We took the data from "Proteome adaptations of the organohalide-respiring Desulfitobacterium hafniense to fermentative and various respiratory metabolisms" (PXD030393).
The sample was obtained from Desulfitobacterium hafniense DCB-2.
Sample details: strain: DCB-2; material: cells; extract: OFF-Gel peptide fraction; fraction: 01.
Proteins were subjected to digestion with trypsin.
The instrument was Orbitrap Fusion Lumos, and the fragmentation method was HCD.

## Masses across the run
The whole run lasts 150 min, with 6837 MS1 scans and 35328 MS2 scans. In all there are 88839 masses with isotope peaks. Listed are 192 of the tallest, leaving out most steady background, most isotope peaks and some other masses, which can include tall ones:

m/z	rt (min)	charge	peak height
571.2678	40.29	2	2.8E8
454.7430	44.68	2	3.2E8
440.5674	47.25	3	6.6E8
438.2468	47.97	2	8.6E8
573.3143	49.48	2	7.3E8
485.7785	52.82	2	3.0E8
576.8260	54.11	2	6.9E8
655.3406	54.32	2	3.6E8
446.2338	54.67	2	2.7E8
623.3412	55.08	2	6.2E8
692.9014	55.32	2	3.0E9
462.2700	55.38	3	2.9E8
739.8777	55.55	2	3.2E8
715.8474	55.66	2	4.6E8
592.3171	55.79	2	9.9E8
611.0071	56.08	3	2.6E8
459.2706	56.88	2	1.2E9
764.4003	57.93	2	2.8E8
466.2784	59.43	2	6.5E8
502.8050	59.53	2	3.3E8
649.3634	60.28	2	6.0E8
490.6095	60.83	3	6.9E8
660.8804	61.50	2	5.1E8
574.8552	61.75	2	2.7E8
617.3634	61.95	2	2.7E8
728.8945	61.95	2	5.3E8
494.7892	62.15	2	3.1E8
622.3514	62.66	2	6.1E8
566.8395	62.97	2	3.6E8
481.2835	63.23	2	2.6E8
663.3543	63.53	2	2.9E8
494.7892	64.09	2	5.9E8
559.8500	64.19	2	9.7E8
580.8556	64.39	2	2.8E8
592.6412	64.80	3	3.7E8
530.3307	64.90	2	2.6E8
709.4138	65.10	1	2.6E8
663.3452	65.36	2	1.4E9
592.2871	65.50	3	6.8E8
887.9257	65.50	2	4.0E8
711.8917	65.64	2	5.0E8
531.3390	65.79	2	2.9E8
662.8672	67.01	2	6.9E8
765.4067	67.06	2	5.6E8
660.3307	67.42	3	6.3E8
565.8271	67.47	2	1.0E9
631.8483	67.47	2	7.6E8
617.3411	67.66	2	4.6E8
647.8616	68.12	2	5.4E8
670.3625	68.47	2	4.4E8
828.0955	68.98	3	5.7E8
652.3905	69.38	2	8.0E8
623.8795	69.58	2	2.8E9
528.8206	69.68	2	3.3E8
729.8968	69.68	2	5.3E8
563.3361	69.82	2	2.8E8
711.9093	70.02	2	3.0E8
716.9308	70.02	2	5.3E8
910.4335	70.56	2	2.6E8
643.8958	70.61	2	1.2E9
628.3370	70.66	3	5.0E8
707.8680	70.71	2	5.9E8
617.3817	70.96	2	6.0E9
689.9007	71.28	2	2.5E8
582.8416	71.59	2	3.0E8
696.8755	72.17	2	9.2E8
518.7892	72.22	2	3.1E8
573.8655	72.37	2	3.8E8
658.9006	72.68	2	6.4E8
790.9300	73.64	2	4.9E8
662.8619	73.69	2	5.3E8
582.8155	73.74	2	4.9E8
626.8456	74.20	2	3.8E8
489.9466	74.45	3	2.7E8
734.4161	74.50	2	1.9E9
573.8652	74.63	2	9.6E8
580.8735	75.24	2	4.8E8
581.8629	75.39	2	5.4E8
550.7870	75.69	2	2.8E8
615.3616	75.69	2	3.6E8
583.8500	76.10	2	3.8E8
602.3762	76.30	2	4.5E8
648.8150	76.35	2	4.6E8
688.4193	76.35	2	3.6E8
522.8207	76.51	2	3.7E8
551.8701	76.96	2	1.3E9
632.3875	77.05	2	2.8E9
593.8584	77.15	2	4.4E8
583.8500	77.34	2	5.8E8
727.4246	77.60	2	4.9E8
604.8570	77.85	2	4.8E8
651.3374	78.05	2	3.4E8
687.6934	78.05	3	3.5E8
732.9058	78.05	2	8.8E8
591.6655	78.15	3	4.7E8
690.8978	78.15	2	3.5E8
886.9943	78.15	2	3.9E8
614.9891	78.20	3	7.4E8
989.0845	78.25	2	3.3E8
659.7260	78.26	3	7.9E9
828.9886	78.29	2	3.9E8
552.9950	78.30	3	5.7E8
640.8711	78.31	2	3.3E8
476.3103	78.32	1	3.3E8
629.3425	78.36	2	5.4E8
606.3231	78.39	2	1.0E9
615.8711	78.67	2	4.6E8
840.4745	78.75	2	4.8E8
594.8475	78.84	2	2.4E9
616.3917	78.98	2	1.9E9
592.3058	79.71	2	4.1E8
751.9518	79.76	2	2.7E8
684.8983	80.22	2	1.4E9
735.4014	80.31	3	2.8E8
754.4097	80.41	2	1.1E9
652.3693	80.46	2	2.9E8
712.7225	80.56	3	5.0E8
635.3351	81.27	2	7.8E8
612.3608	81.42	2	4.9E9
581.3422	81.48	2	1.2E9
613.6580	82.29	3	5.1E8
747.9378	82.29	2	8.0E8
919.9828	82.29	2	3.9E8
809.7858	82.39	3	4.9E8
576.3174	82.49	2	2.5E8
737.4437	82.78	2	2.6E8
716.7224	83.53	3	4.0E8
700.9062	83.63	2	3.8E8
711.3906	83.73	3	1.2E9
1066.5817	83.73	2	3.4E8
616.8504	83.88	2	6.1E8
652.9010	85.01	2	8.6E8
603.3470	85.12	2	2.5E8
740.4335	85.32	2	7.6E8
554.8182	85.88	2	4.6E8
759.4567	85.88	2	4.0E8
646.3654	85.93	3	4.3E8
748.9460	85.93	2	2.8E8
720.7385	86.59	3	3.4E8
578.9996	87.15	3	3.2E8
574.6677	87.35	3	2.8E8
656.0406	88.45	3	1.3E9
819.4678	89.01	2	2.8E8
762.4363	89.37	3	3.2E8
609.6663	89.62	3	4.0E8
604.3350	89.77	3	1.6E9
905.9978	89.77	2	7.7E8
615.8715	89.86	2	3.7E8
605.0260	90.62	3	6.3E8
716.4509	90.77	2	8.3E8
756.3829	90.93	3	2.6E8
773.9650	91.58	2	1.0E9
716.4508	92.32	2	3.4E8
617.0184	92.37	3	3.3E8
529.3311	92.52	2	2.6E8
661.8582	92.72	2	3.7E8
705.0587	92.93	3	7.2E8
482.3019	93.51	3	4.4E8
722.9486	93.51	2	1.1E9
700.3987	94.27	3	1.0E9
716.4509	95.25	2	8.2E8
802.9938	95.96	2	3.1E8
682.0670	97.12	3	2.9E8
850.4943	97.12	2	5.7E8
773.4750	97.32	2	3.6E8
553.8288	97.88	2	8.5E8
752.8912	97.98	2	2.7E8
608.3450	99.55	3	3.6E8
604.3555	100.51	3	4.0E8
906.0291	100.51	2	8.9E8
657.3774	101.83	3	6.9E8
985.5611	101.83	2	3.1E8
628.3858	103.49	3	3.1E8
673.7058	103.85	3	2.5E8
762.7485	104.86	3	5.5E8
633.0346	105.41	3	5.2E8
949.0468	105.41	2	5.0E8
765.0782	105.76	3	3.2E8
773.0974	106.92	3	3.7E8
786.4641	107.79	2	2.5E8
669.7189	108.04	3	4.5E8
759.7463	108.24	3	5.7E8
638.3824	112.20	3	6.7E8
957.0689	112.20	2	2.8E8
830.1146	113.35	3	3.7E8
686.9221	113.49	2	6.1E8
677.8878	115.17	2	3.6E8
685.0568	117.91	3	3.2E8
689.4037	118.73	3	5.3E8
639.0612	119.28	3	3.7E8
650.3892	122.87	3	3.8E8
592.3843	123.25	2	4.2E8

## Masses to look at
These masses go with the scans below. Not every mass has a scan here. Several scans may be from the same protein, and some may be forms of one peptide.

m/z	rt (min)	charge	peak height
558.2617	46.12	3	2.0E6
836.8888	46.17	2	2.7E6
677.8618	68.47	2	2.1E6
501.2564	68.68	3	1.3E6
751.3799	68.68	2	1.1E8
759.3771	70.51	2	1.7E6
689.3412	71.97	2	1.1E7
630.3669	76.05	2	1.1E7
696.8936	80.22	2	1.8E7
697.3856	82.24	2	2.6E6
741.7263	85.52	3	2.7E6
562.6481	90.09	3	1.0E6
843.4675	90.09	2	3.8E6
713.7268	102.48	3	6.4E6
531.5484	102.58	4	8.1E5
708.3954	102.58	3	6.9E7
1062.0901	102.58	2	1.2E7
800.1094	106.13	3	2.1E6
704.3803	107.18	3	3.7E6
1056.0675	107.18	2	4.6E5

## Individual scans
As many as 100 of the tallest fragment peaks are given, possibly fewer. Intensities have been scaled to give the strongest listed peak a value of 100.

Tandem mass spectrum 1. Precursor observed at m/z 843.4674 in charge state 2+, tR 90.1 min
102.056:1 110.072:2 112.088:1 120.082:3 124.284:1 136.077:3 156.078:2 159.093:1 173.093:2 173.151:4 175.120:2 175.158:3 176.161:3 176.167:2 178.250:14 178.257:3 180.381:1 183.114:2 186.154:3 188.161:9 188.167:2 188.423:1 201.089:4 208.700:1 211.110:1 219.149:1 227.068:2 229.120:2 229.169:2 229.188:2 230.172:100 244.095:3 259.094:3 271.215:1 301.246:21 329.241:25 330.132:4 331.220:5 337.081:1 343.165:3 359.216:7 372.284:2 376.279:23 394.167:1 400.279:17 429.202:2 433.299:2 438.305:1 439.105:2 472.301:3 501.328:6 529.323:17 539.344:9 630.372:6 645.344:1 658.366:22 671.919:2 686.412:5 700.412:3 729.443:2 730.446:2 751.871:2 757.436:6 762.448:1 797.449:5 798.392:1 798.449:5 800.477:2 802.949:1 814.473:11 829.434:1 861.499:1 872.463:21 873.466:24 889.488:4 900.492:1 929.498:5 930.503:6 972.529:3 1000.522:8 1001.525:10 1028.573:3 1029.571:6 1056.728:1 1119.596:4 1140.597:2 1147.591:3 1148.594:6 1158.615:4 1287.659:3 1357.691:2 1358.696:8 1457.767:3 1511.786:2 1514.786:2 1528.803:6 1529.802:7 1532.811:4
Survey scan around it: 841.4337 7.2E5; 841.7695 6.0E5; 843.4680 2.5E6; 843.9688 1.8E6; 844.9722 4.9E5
Fragment matches:
376.28 → y1
539.34 → y2
686.41 → y3
814.47 → y4
929.50 → y5
1028.57 → y6
1357.69 → y9
329.24 → b1
400.28 → b2
529.32 → b3
658.37 → b4
757.44 → b5
872.46 → b6
1000.52 → b7
1147.59 → b8
797.45 → y4-NH3
1140.60 → y7-NH3
301.25 → a1
372.28 → a2
501.33 → a3
630.37 → a4
729.44 → a5
972.53 → a7
1119.60 → a8
330.13 → internal AEE
343.17 → internal VDQ
429.20 → internal AEEV
102.06 → Imm-E
120.08 → Imm-F
136.08 → Imm-Y
230.17 → tag ion
930.50 → y5 iso1
Potential peptides:
  [+229.1629]-VAEEVDQFYK[+229.1629], very strong
Source protein: Uncharacterized protein (Dhaf_2896, B8FYJ6)

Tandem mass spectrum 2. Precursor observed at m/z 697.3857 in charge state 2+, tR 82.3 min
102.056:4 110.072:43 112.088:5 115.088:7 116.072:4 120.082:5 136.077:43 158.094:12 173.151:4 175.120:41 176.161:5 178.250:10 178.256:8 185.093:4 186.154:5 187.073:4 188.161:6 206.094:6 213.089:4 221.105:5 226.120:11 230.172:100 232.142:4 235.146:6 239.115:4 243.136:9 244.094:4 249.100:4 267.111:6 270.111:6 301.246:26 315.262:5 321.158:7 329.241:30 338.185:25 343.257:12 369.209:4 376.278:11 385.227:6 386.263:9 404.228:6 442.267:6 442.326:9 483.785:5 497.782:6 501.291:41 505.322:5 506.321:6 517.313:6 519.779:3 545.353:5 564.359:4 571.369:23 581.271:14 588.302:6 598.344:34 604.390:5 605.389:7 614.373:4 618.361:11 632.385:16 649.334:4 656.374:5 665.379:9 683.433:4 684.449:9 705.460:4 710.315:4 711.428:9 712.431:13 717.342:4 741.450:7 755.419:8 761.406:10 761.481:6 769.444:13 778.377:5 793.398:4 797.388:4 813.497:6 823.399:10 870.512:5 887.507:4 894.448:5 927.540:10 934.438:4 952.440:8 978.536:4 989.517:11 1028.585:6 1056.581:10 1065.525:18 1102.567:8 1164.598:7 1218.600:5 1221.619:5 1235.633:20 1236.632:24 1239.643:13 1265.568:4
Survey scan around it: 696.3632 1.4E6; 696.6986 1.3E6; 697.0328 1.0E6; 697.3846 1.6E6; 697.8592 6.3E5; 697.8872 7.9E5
Fragment matches:
175.12 → y1
338.19 → y2
581.27 → y5
710.32 → y6
823.40 → y7
952.44 → y8
1065.53 → y9
329.24 → b1
442.33 → b2
571.37 → b3
684.45 → b4
813.50 → b5
870.51 → b6
927.54 → b7
1056.58 → b8
158.09 → y1-NH3
321.16 → y2-NH3
934.44 → y8-H2O
301.25 → a1
1028.59 → a8
244.09 → internal EGG
102.06 → Imm-E
112.09 → Imm-R-NH3
136.08 → Imm-Y
230.17 → tag ion
Potential peptides:
  [+229.1629]-VLQ[+0.9840]IEGGEYR, very strong
Source protein: UPF0251 protein Dhaf_1981 (Dhaf_1981, B8FRA6) (or a close relative)

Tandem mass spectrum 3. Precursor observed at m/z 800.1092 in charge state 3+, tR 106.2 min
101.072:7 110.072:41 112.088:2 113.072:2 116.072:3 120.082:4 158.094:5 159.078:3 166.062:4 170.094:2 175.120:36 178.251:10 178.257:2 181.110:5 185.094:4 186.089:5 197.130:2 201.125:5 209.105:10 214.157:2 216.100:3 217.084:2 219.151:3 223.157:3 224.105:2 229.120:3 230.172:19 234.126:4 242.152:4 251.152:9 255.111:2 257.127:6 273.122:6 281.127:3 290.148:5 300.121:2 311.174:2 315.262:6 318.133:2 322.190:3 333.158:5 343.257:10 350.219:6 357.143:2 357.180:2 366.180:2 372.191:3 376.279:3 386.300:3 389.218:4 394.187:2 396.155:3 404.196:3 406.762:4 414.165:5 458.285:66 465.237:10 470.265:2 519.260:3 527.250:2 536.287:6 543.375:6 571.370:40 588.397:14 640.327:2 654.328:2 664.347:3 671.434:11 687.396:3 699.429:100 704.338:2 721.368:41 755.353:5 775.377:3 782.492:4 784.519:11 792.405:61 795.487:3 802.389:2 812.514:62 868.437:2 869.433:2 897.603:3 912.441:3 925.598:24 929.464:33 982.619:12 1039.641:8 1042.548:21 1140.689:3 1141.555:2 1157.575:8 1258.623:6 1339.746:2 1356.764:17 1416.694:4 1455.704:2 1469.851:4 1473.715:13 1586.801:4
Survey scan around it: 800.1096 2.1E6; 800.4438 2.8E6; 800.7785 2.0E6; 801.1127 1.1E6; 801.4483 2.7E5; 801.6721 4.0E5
Fragment matches:
175.12 → y1
290.15 → y2
389.22 → y3
536.29 → y4
664.35 → y5
721.37 → y6
792.41 → y7
929.46 → y8
465.24 → y8 2+
1042.55 → y9
1157.58 → y10
1258.62 → y11
1416.69 → y13
1473.72 → y14
1586.80 → y15
343.26 → b1
458.29 → b2
571.37 → b3
699.43 → b4
812.51 → b5
925.60 → b6
982.62 → b7
1039.64 → b8
1140.69 → b9
1356.76 → b11
1469.85 → b12
158.09 → y1-NH3
273.12 → y2-NH3
372.19 → y3-NH3
519.26 → y4-NH3
704.34 → y6-NH3
775.38 → y7-NH3
912.44 → y8-NH3
1455.70 → y14-H2O
795.49 → b5-NH3
1339.75 → b11-NH3
315.26 → a1
543.38 → a3
671.43 → a4
784.52 → a5
897.60 → a6
159.08 → internal GT
181.11 → internal HA-CO
186.09 → internal GQ
201.13 → internal DI-CO
209.11 → internal HA
214.16 → internal IQ-CO
216.10 → internal GGT
217.08 → internal TD
223.16 → internal LH-CO
229.12 → internal DI
242.15 → internal IQ
251.15 → internal LH
257.13 → internal AGQ
300.12 → internal TTD-H2O
318.13 → internal TTD
322.19 → internal LHA
333.16 → internal GQF
357.18 → internal DIQ
366.18 → internal DLH
394.19 → internal HAGQ
404.20 → internal AGQF
470.27 → internal DIQL
101.07 → Imm-Q
110.07 → Imm-H
112.09 → Imm-R-NH3
120.08 → Imm-F
230.17 → tag ion
Potential peptides:
  [+229.1629]-LDIQLLGGTTDLHAGQFVDR, very strong
Source protein: N(6)-L-threonylcarbamoyladenine synthase (Dhaf_3503, B8FQ60)

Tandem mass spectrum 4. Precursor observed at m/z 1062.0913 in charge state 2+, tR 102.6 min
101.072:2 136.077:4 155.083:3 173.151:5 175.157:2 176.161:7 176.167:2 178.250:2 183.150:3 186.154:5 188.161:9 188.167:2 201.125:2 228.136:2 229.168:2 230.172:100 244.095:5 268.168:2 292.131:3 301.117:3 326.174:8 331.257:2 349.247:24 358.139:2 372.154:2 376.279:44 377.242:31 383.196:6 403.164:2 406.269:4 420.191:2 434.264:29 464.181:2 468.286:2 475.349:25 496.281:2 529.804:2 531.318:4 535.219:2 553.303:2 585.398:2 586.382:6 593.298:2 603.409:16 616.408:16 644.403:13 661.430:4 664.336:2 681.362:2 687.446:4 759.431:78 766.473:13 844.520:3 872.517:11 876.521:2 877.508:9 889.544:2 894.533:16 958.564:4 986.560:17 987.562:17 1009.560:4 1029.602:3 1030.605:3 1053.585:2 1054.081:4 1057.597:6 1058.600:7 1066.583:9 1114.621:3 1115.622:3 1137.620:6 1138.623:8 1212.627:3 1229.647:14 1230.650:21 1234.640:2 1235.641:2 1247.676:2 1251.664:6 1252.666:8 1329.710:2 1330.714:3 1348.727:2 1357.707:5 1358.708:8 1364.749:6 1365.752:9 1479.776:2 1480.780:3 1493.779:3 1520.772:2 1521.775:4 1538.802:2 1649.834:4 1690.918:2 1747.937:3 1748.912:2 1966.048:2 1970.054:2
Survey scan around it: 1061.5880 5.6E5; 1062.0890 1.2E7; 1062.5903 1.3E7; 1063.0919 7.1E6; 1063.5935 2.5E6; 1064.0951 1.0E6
Fragment matches:
376.28 → y1
475.35 → y2
603.41 → y3
766.47 → y4
894.53 → y5
1009.56 → y6
1066.58 → y7
1137.62 → y8
1251.66 → y9
1364.75 → y10
1479.78 → y11
377.24 → b1
434.26 → b2
531.32 → b3
644.40 → b4
759.43 → b5
872.52 → b6
986.56 → b7
1057.60 → b8
1114.62 → b9
1229.65 → b10
1357.71 → b11
1520.77 → b12
585.40 → y3-H2O
586.38 → y3-NH3
877.51 → y5-NH3
1234.64 → y9-NH3
1212.63 → b10-NH3
349.25 → a1
406.27 → a2
616.41 → a4
844.52 → a6
958.56 → a7
1029.60 → a8
1329.71 → a11
1053.59 → precursor-NH3 2+
155.08 → internal GP
228.14 → internal LN
244.10 → internal DQ
268.17 → internal GPL
292.13 → internal QY
301.12 → internal GDQ
326.17 → internal PLD
358.14 → internal NAGD
372.15 → internal AGDQ
383.20 → internal GPLD
420.19 → internal QYQ
464.18 → internal GDQY
535.22 → internal DQYQ
553.30 → internal PLDLN
101.07 → Imm-Q
136.08 → Imm-Y
230.17 → tag ion
987.56 → b7 iso1
1030.61 → a8 iso1
1054.08 → precursor-NH3 2+ iso1
1058.60 → b8 iso1
1115.62 → b9 iso1
1138.62 → y8 iso1
1230.65 → b10 iso1
1235.64 → y9-NH3 iso1
1252.67 → y9 iso1
1358.71 → b11 iso1
1365.75 → y10 iso1
1480.78 → y11 iso1
Potential peptides:
  [+229.1629]-FGPLDLNAGDQYQVK[+229.1629], very strong
Source protein: UPF0251 protein Dhaf_1981 (Dhaf_1981, B8FRA6)

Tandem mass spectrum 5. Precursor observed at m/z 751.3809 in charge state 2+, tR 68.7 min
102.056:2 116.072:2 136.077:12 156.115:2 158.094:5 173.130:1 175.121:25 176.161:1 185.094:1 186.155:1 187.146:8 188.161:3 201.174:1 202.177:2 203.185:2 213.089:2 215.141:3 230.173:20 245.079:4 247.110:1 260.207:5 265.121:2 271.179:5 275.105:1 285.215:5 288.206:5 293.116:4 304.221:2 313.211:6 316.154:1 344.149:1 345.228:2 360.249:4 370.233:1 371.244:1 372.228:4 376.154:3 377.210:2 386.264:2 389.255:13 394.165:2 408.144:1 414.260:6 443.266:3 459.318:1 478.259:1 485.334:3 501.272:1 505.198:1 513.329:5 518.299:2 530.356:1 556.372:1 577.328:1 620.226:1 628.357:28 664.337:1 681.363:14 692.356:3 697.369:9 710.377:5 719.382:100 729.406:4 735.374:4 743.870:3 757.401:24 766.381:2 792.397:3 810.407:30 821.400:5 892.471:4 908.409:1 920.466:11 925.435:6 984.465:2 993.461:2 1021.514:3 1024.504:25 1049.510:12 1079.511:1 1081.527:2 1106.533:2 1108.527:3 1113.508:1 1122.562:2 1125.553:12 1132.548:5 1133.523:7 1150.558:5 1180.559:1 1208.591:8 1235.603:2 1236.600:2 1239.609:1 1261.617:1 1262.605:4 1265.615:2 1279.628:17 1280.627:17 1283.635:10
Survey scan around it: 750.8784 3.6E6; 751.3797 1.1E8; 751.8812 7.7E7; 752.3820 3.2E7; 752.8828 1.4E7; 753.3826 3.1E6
Fragment matches:
175.12 → y1
288.21 → y2
389.26 → y3
518.30 → y4
681.36 → y5
810.41 → y6
925.44 → y7
1024.50 → y8
1125.55 → y9
377.21 → b1
478.26 → b2
577.33 → b3
692.36 → b4
821.40 → b5
984.47 → b6
1113.51 → b7
158.09 → y1-NH3
271.18 → y2-NH3
371.24 → y3-H2O
372.23 → y3-NH3
501.27 → y4-NH3
664.34 → y5-NH3
792.40 → y6-H2O
908.41 → y7-NH3
1108.53 → y9-NH3
414.26 → b2-CH4SO
513.33 → b3-CH4SO
628.36 → b4-CH4SO
757.40 → b5-CH4SO
920.47 → b6-CH4SO
1049.51 → b7-CH4SO
1150.56 → b8-CH4SO
719.38 → precursor-CH4SO 2+
316.15 → internal TVD
344.15 → internal VDE
376.15 → internal YET-H2O
394.17 → internal YET
408.14 → internal DEY
102.06 → Imm-E
136.08 → Imm-Y
230.17 → tag ion
Potential peptides:
  [+229.1629]-M[+15.9949]TVDEYETIR, very strong
Source protein: UPF0251 protein Dhaf_1981 (Dhaf_1981, B8FRA6) (or a close relative)

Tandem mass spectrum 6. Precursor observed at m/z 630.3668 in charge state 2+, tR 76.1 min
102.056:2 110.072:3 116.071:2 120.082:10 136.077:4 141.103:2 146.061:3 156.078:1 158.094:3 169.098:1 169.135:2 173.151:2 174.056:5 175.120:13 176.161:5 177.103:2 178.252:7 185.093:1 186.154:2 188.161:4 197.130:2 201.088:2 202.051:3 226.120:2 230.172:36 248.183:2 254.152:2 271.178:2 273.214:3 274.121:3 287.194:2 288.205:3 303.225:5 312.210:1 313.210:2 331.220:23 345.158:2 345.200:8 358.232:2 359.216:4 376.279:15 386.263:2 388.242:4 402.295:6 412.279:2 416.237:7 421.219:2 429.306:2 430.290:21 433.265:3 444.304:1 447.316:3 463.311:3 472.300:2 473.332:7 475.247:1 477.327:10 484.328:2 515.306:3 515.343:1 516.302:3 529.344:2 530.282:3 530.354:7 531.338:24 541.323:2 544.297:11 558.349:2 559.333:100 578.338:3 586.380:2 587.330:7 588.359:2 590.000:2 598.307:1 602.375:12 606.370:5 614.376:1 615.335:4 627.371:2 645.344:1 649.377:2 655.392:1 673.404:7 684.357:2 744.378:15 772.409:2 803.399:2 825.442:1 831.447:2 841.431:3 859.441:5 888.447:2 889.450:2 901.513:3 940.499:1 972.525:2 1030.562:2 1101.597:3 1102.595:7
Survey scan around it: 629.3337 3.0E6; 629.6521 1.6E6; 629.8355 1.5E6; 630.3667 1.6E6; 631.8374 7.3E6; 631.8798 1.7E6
Fragment matches:
175.12 → y1
288.21 → y2
673.40 → y6
901.51 → y8
359.22 → b1
472.30 → b2
587.33 → b3
772.41 → b5
859.44 → b6
972.53 → b7
158.09 → y1-NH3
271.18 → y2-NH3
655.39 → y6-H2O
841.43 → b6-H2O
331.22 → a1
444.30 → a2
559.33 → a3
831.45 → a6
102.06 → Imm-E
230.17 → tag ion
Potential peptides:
  [+229.1629]-EIDQGSLLR, very strong
Source protein: Uncharacterized protein (Dhaf_2896, B8FYJ6)

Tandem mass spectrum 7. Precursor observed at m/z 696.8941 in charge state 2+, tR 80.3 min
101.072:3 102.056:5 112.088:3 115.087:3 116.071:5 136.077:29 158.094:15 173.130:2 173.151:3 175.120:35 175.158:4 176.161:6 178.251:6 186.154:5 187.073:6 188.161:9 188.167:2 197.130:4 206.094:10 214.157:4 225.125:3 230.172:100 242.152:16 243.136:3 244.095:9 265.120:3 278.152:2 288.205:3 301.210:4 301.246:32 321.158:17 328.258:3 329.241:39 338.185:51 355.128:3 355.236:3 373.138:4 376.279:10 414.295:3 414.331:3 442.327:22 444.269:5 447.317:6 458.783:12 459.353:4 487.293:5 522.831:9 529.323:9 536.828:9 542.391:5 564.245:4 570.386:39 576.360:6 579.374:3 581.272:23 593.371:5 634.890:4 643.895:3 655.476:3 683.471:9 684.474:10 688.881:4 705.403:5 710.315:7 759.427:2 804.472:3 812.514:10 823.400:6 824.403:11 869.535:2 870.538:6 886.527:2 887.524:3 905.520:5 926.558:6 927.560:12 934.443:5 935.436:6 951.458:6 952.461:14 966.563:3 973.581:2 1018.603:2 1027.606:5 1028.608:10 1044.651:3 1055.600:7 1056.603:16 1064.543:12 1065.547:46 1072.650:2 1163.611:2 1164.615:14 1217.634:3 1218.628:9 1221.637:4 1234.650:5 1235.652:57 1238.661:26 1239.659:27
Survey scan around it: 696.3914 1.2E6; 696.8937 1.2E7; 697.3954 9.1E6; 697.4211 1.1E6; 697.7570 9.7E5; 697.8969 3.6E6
Against scan 2, this peptide measures about 0.98 Da lighter. Shared peaks include scan 2's b1, b2, y1, y2, y5, y6 and y7. Moved by the same mass: that scan's b3 to 570.39, b4 to 683.47, b5 to 812.51, b6 to 869.54, b7 to 926.56.
Fragment matches:
175.12 → y1
338.19 → y2
581.27 → y5
710.32 → y6
823.40 → y7
951.46 → y8
1064.54 → y9
329.24 → b1
442.33 → b2
570.39 → b3
683.47 → b4
812.51 → b5
869.54 → b6
926.56 → b7
1055.60 → b8
158.09 → y1-NH3
321.16 → y2-NH3
564.25 → y5-NH3
301.25 → a1
414.33 → a2
542.39 → a3
655.48 → a4
1027.61 → a8
244.10 → internal EGG
355.24 → internal LQI
373.14 → internal EGGE
101.07 → Imm-Q
102.06 → Imm-E
112.09 → Imm-R-NH3
136.08 → Imm-Y
230.17 → tag ion
Potential peptides:
  [+229.1629]-VLQIEGGEYR, very strong
Source protein: UPF0251 protein Dhaf_1981 (Dhaf_1981, B8FRA6) (or a close relative)

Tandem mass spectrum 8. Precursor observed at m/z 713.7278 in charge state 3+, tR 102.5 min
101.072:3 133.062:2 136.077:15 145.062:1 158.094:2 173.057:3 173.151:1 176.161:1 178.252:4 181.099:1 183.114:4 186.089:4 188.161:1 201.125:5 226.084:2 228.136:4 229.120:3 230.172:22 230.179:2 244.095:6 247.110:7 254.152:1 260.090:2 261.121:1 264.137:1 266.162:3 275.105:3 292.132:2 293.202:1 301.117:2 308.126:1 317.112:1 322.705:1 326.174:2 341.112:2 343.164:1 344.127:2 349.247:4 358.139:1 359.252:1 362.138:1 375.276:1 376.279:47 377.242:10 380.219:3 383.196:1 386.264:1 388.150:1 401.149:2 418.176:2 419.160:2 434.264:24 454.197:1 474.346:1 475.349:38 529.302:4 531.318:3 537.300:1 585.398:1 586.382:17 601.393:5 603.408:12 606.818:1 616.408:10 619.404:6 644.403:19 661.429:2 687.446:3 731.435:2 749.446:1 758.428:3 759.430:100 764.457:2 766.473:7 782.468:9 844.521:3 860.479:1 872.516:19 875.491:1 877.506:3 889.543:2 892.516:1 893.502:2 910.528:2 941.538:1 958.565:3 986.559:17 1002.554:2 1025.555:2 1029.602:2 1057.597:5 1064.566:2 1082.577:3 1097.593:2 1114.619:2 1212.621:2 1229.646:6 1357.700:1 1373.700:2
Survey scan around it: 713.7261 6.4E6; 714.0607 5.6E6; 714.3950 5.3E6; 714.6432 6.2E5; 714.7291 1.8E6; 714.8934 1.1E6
Fragment matches: no ion series assigned
Potential peptides: unidentified

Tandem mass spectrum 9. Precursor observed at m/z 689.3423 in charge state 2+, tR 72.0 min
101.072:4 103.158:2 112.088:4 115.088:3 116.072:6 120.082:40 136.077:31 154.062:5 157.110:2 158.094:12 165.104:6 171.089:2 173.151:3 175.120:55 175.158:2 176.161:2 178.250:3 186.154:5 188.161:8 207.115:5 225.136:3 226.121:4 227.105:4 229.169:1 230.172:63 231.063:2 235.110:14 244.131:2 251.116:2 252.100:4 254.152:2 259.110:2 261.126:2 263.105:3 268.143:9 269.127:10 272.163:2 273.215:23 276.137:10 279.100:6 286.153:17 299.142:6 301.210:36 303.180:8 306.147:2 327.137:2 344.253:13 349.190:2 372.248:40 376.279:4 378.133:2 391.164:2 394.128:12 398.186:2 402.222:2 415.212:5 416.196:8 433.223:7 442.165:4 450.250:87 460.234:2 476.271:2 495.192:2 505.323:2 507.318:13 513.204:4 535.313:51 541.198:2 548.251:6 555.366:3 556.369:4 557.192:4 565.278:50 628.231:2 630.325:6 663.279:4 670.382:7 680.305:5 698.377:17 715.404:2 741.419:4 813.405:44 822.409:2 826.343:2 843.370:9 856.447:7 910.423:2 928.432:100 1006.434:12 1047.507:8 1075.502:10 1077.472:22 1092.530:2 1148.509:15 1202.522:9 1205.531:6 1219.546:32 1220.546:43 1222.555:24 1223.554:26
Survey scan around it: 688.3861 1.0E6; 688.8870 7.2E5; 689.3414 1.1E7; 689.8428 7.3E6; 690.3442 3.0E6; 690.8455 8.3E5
Fragment matches:
175.12 → y1
303.18 → y2
450.25 → y3
565.28 → y4
680.31 → y5
843.37 → y6
1006.43 → y7
1077.47 → y8
301.21 → b1
372.25 → b2
535.31 → b3
698.38 → b4
813.41 → b5
928.43 → b6
1075.50 → b7
157.11 → y1-H2O
158.09 → y1-NH3
286.15 → y2-NH3
433.22 → y3-NH3
548.25 → y4-NH3
663.28 → y5-NH3
826.34 → y6-NH3
910.42 → b6-H2O
273.22 → a1
344.25 → a2
507.32 → a3
670.38 → a4
1047.51 → a7
207.12 → internal AY-CO
231.06 → internal DD
235.11 → internal AY
263.11 → internal DF
276.14 → internal FQ
279.10 → internal YD
299.14 → internal YY-CO
327.14 → internal YY
378.13 → internal DDF
391.16 → internal DFQ
394.13 → internal YDD
442.17 → internal YYD
513.20 → internal AYYD
541.20 → internal YDDF
557.19 → internal YYDD
101.07 → Imm-Q
112.09 → Imm-R-NH3
120.08 → Imm-F
136.08 → Imm-Y
230.17 → tag ion
Potential peptides:
  [+229.1629]-AAYYDDFQR, very strong
Source protein: Methionine synthase (Dhaf_2318, B8FTB5)

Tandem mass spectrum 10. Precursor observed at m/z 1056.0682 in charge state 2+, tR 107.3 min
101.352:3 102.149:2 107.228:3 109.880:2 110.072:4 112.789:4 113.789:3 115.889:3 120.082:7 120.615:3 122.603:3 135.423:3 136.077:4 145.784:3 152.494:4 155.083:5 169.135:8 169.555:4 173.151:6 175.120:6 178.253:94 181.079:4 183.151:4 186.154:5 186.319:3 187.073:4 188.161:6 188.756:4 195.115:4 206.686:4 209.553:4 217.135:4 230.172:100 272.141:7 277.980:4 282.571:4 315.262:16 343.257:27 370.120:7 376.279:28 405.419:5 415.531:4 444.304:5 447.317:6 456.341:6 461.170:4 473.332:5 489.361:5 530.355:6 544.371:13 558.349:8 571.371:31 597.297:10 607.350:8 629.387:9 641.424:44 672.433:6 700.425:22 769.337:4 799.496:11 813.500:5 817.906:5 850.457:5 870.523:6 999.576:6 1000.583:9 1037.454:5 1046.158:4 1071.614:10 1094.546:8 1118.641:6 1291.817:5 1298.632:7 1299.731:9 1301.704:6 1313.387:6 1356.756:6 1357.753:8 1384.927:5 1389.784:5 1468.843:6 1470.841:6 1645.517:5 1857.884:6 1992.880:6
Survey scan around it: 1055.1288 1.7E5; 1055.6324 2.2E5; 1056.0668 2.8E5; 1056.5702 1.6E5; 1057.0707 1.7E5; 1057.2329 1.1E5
Fragment matches:
376.28 → y1
447.32 → y2
607.35 → y3
1094.55 → y7
1298.63 → y9
343.26 → b1
456.34 → b2
571.37 → b3
813.50 → b5
870.52 → b6
1118.64 → b8
999.58 → b7-H2O
315.26 → a1
120.08 → Imm-F
230.17 → tag ion
Potential peptides:
  [+229.1629]-LIDLEGFTQEEC[+57.0215]AK[+229.1629], very strong
Source protein: UPF0251 protein Dhaf_1981 (Dhaf_1981, B8FRA6) (or a close relative)

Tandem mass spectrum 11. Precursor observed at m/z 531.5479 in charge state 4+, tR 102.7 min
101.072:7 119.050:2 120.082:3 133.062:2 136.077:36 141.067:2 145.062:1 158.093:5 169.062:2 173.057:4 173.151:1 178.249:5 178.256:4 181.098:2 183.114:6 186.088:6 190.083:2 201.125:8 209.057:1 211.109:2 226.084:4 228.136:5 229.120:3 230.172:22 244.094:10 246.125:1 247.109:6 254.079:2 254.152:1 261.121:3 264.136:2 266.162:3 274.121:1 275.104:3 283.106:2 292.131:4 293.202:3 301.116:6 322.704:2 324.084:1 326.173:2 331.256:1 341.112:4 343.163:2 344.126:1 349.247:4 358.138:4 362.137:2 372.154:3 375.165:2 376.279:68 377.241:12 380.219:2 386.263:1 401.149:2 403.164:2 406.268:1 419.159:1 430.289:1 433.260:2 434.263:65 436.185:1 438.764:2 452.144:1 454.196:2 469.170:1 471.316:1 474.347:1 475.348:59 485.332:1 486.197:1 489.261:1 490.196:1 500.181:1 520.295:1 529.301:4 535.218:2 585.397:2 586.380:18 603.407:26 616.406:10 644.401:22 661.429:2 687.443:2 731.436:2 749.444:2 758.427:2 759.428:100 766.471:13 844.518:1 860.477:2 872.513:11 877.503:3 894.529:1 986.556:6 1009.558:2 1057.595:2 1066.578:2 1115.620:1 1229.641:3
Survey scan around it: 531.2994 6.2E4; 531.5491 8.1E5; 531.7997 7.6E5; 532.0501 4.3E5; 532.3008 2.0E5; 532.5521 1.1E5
Same neutral mass as scan 4, at another charge and at about the same time. The peaks in common include scan 4's b10, y1, y2, y3, y4, y5, y6 and y7.
Fragment matches:
376.28 → y1
475.35 → y2
603.41 → y3
766.47 → y4
894.53 → y5
1009.56 → y6
1066.58 → y7
377.24 → b1
434.26 → b2
644.40 → b4
759.43 → b5
872.51 → b6
986.56 → b7
1057.60 → b8
1229.64 → b10
585.40 → y3-H2O
586.38 → y3-NH3
749.44 → y4-NH3
877.50 → y5-NH3
349.25 → a1
406.27 → a2
616.41 → a4
731.44 → a5
844.52 → a6
145.06 → internal GD-CO
158.09 → internal NA-CO
173.06 → internal GD
186.09 → internal NA
201.13 → internal LD-CO
228.14 → internal LN
229.12 → internal LD
244.09 → internal DQ
264.14 → internal QY-CO
292.13 → internal QY
301.12 → internal GDQ
326.17 → internal PLD
343.16 → internal DLN
358.14 → internal NAGD
372.15 → internal AGDQ
535.22 → internal DQYQ
101.07 → Imm-Q
120.08 → Imm-F
136.08 → Imm-Y
230.17 → tag ion
Potential peptides:
  [+229.1629]-FGPLDLNAGDQYQVK[+229.1629], very strong
Source protein: UPF0251 protein Dhaf_1981 (Dhaf_1981, B8FRA6)

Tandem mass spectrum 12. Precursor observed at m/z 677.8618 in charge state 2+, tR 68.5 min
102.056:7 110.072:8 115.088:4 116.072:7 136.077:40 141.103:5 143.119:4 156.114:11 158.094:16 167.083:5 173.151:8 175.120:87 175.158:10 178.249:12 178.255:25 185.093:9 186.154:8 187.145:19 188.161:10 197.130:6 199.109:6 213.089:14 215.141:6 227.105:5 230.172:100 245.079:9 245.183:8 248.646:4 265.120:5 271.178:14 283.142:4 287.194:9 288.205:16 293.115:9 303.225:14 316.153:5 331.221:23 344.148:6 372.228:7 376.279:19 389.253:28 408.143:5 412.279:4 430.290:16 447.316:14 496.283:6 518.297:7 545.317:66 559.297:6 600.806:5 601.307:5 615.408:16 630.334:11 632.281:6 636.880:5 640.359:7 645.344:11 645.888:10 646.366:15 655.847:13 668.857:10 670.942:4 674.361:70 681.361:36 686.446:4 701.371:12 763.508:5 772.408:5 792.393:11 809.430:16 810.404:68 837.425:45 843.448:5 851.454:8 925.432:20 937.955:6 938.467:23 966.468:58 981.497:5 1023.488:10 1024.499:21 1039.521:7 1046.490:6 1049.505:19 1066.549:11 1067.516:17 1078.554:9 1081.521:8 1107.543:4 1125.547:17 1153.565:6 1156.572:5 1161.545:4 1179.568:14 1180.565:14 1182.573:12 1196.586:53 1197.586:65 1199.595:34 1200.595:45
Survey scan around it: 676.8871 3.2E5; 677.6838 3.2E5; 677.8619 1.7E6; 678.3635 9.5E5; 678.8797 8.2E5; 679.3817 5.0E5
Against scan 5, this peptide measures about 147.04 Da lighter. Shared peaks include that scan's y1, y2, y3, y4, y5, y6, y7 and y8. Shifted by that mass: scan 5's b2 to 331.22 (b1 here), b3 to 430.29 (b2 here), b4 to 545.32 (b3 here), b5 to 674.36 (b4 here), b6 to 837.43 (b5 here).
Fragment matches:
175.12 → y1
288.21 → y2
389.25 → y3
518.30 → y4
681.36 → y5
810.40 → y6
925.43 → y7
1024.50 → y8
331.22 → b1
430.29 → b2
545.32 → b3
674.36 → b4
837.43 → b5
966.47 → b6
1067.52 → b7
158.09 → y1-NH3
271.18 → y2-NH3
372.23 → y3-NH3
792.39 → y6-H2O
412.28 → b2-H2O
1049.51 → b7-H2O
303.23 → a1
646.37 → a4
809.43 → a5
938.47 → a6
1039.52 → a7
668.86 → precursor-H2O 2+
187.15 → internal TI-CO
197.13 → internal TI-H2O
215.14 → internal TI
245.08 → internal DE
265.12 → internal EY-CO
293.12 → internal EY
344.15 → internal VDE
408.14 → internal DEY
102.06 → Imm-E
136.08 → Imm-Y
230.17 → tag ion
Potential peptides:
  [+229.1629]-TVDEYETIR, very strong
Source protein: UPF0251 protein Dhaf_1981 (Dhaf_1981, B8FRA6) (or a close relative)

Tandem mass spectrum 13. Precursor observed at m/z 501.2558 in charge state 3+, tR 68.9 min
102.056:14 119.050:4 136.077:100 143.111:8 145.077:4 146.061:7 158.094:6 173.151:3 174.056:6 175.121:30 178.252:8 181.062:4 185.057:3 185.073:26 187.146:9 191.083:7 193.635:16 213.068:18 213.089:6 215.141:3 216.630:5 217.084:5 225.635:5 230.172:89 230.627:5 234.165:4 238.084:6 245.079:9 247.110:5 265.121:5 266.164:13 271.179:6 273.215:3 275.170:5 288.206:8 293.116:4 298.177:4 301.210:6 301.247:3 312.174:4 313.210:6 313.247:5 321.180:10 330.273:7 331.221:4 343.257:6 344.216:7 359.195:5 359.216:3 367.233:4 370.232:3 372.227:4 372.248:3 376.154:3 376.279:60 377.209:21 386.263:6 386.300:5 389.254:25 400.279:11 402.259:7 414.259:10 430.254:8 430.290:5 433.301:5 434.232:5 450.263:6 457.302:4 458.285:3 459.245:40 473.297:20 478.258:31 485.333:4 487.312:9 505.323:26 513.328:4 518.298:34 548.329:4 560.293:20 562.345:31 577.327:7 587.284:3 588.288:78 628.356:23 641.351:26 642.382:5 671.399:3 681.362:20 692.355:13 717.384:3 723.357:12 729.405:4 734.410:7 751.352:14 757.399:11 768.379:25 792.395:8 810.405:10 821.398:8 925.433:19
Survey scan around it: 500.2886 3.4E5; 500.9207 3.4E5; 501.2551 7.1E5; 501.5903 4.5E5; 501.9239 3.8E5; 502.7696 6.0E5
Same neutral mass as scan 5, at another charge and at about the same time. Recurring here: that scan's b5, y1, y2, y3, y4, y5, y6 and y7.
Fragment matches:
175.12 → y1
288.21 → y2
389.25 → y3
518.30 → y4
681.36 → y5
810.41 → y6
925.43 → y7
377.21 → b1
478.26 → b2
577.33 → b3
692.36 → b4
821.40 → b5
158.09 → y1-NH3
271.18 → y2-NH3
372.23 → y3-NH3
792.40 → y6-H2O
414.26 → b2-CH4SO
513.33 → b3-CH4SO
628.36 → b4-CH4SO
757.40 → b5-CH4SO
450.26 → a2
102.06 → Imm-E
136.08 → Imm-Y
230.17 → tag ion
Potential peptides:
  [+229.1629]-M[+15.9949]TVDEYETIR, very strong
Source protein: UPF0251 protein Dhaf_1981 (Dhaf_1981, B8FRA6) (or a close relative)

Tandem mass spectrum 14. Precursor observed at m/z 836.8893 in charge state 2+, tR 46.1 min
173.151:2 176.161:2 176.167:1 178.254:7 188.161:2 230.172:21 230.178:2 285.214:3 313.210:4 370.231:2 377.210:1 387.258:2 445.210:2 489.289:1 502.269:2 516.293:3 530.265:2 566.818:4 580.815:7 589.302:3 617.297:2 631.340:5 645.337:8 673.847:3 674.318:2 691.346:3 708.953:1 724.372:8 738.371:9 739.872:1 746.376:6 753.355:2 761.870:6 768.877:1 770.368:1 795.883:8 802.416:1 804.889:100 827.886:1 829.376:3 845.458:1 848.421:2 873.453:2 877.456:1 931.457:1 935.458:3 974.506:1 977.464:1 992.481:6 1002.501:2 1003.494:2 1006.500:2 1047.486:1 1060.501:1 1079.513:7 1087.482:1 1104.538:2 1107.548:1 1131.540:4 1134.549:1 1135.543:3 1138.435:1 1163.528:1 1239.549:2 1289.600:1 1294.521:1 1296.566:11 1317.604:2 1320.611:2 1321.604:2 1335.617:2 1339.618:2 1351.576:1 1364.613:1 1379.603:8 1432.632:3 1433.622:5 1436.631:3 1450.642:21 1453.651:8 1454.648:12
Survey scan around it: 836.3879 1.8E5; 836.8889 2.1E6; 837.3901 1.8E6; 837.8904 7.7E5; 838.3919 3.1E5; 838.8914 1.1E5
Fragment matches:
935.46 → y6
992.48 → y7
1079.51 → y8
1239.55 → y9
1296.57 → y10
377.21 → b1
770.37 → b10 2+
370.23 → b2-CH4SO
530.27 → b3-CH4SO
617.30 → b4-CH4SO
674.32 → b5-CH4SO
804.89 → precursor-CH4SO 2+
827.89 → precursor-H2O 2+
230.17 → tag ion
Potential peptides:
  [+229.1629]-M[+15.9949]GC[+57.0215]SGK[+229.1629]EEGED, strong
Source protein: UPF0251 protein Dhaf_1981 (Dhaf_1981, B8FRA6) (or a close relative)

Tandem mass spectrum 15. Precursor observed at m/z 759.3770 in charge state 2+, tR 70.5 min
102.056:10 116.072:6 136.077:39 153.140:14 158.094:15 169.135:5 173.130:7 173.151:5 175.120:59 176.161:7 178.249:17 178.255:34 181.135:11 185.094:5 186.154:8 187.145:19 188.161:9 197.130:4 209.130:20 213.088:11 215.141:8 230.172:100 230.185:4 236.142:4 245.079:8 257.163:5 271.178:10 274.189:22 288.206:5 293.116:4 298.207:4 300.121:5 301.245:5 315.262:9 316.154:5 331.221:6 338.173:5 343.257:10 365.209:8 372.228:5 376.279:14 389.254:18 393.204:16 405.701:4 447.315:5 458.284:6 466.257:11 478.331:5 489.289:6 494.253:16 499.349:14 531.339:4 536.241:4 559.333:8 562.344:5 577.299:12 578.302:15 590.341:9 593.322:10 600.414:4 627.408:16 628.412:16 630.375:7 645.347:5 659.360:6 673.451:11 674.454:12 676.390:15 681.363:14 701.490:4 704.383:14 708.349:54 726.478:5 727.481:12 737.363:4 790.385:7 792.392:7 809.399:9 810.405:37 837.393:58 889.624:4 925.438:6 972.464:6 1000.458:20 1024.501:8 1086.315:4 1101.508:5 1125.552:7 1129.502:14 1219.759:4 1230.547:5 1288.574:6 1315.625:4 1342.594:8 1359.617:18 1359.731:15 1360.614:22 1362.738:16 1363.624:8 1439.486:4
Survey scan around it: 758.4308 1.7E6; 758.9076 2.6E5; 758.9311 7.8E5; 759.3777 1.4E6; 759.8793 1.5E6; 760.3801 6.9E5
Relative to scan 5, this peptide measures about 15.99 Da heavier. The peaks in common include scan 5's y1, y2, y3, y5, y6, y7, y8 and y9. Moved by the same mass: that scan's b1 to 393.20, b2 to 494.25, b3 to 593.32, b4 to 708.35, b5 to 837.39.
Fragment matches:
175.12 → y1
288.21 → y2
389.25 → y3
681.36 → y5
810.41 → y6
925.44 → y7
1024.50 → y8
1125.55 → y9
393.20 → b1
494.25 → b2
593.32 → b3
708.35 → b4
837.39 → b5
1000.46 → b6
1129.50 → b7
1230.55 → b8
158.09 → y1-NH3
271.18 → y2-NH3
372.23 → y3-NH3
792.39 → y6-H2O
365.21 → a1
466.26 → a2
809.40 → a5
972.46 → a6
1101.51 → a7
316.15 → internal TVD
102.06 → Imm-E
136.08 → Imm-Y
230.17 → tag ion
Potential peptides:
  [+229.1629]-M[+31.9898]TVDEYETIR, strong
Source protein: UPF0251 protein Dhaf_1981 (Dhaf_1981, B8FRA6) (or a close relative)

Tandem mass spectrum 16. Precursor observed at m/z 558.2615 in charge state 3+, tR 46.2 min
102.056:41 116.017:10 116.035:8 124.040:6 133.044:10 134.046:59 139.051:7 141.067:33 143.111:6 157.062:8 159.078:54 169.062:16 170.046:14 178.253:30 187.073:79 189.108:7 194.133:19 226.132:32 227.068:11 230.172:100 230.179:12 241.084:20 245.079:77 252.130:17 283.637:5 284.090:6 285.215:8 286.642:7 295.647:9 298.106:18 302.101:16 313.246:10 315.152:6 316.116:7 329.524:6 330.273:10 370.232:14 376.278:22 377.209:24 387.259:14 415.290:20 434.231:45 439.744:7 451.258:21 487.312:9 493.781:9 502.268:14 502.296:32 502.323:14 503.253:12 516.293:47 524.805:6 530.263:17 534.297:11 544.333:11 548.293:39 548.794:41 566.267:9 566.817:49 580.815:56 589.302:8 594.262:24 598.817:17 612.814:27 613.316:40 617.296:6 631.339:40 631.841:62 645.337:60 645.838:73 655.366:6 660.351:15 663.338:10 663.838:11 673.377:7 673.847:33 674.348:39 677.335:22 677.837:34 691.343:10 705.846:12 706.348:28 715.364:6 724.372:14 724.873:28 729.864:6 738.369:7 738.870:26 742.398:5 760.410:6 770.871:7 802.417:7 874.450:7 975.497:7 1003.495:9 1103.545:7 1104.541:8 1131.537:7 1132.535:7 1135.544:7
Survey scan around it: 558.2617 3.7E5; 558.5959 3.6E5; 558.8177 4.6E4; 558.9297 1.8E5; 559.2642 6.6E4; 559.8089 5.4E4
Fragment matches:
134.05 → y1
377.21 → b1
434.23 → b2
594.26 → b3
548.29 → b6 2+
612.81 → b7 2+
677.34 → b8 2+
705.85 → b9 2+
116.04 → y1-H2O
245.08 → y2-H2O
302.10 → y3-H2O
370.23 → b2-CH4SO
530.26 → b3-CH4SO
617.30 → b4-CH4SO
566.27 → a3
102.06 → Imm-E
133.04 → Imm-C(cam)
230.17 → tag ion
548.79 → b6 2+ iso1
613.32 → b7 2+ iso1
677.84 → b8 2+ iso1
Potential peptides:
  [+229.1629]-M[+15.9949]GC[+57.0215]SGK[+229.1629]EEGED, very strong
Source protein: UPF0251 protein Dhaf_1981 (Dhaf_1981, B8FRA6) (or a close relative)

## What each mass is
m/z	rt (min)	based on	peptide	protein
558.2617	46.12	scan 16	[+229.1629]-M[+15.9949]GC[+57.0215]SGK[+229.1629]EEGED	Dhaf_1981 (or a close relative)
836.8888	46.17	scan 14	[+229.1629]-M[+15.9949]GC[+57.0215]SGK[+229.1629]EEGED	Dhaf_1981 (or a close relative)
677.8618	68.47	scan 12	[+229.1629]-TVDEYETIR	Dhaf_1981 (or a close relative)
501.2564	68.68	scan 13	[+229.1629]-M[+15.9949]TVDEYETIR	Dhaf_1981 (or a close relative)
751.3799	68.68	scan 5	[+229.1629]-M[+15.9949]TVDEYETIR	Dhaf_1981 (or a close relative)
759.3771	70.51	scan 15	[+229.1629]-M[+31.9898]TVDEYETIR	Dhaf_1981 (or a close relative)
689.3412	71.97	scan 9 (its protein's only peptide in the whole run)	[+229.1629]-AAYYDDFQR	Methionine synthase (B8FTB5) (rests on one peptide)
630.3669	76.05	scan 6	[+229.1629]-EIDQGSLLR	Uncharacterized protein (B8FYJ6)
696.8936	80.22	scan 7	[+229.1629]-VLQIEGGEYR	Dhaf_1981 (or a close relative)
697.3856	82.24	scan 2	[+229.1629]-VLQ[+0.9840]IEGGEYR	Dhaf_1981 (or a close relative)
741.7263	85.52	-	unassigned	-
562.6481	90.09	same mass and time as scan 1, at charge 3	[+229.1629]-VAEEVDQFYK[+229.1629]	Uncharacterized protein (B8FYJ6)
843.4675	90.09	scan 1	[+229.1629]-VAEEVDQFYK[+229.1629]	Uncharacterized protein (B8FYJ6)
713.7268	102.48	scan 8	unassigned	-
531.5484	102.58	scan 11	[+229.1629]-FGPLDLNAGDQYQVK[+229.1629]	Dhaf_1981
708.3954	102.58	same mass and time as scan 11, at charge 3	[+229.1629]-FGPLDLNAGDQYQVK[+229.1629]	Dhaf_1981
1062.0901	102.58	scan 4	[+229.1629]-FGPLDLNAGDQYQVK[+229.1629]	Dhaf_1981
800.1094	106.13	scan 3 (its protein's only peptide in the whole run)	[+229.1629]-LDIQLLGGTTDLHAGQFVDR	N(6)-L-threonylcarbamoyladenine synthase (B8FQ60) (rests on one peptide)
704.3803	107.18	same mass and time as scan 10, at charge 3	[+229.1629]-LIDLEGFTQEEC[+57.0215]AK[+229.1629]	Dhaf_1981 (or a close relative)
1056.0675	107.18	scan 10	[+229.1629]-LIDLEGFTQEEC[+57.0215]AK[+229.1629]	Dhaf_1981 (or a close relative)

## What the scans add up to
- Scans 1 and 6: 2 peptides of Uncharacterized protein (Dhaf_2896, B8FYJ6). These scans cover residues 34-43 and 158-166 of its 285 residues.
- Scans 2, 4, 5, 7, 10, 11, 12, 13, 14, 15 and 16: 6 peptides of UPF0251 protein Dhaf_1981 (Dhaf_1981, B8FRA6). These scans cover residues 19-57, 86-95 and 115-125 of its 125 residues. 5 of the peptides could also come from a close relative.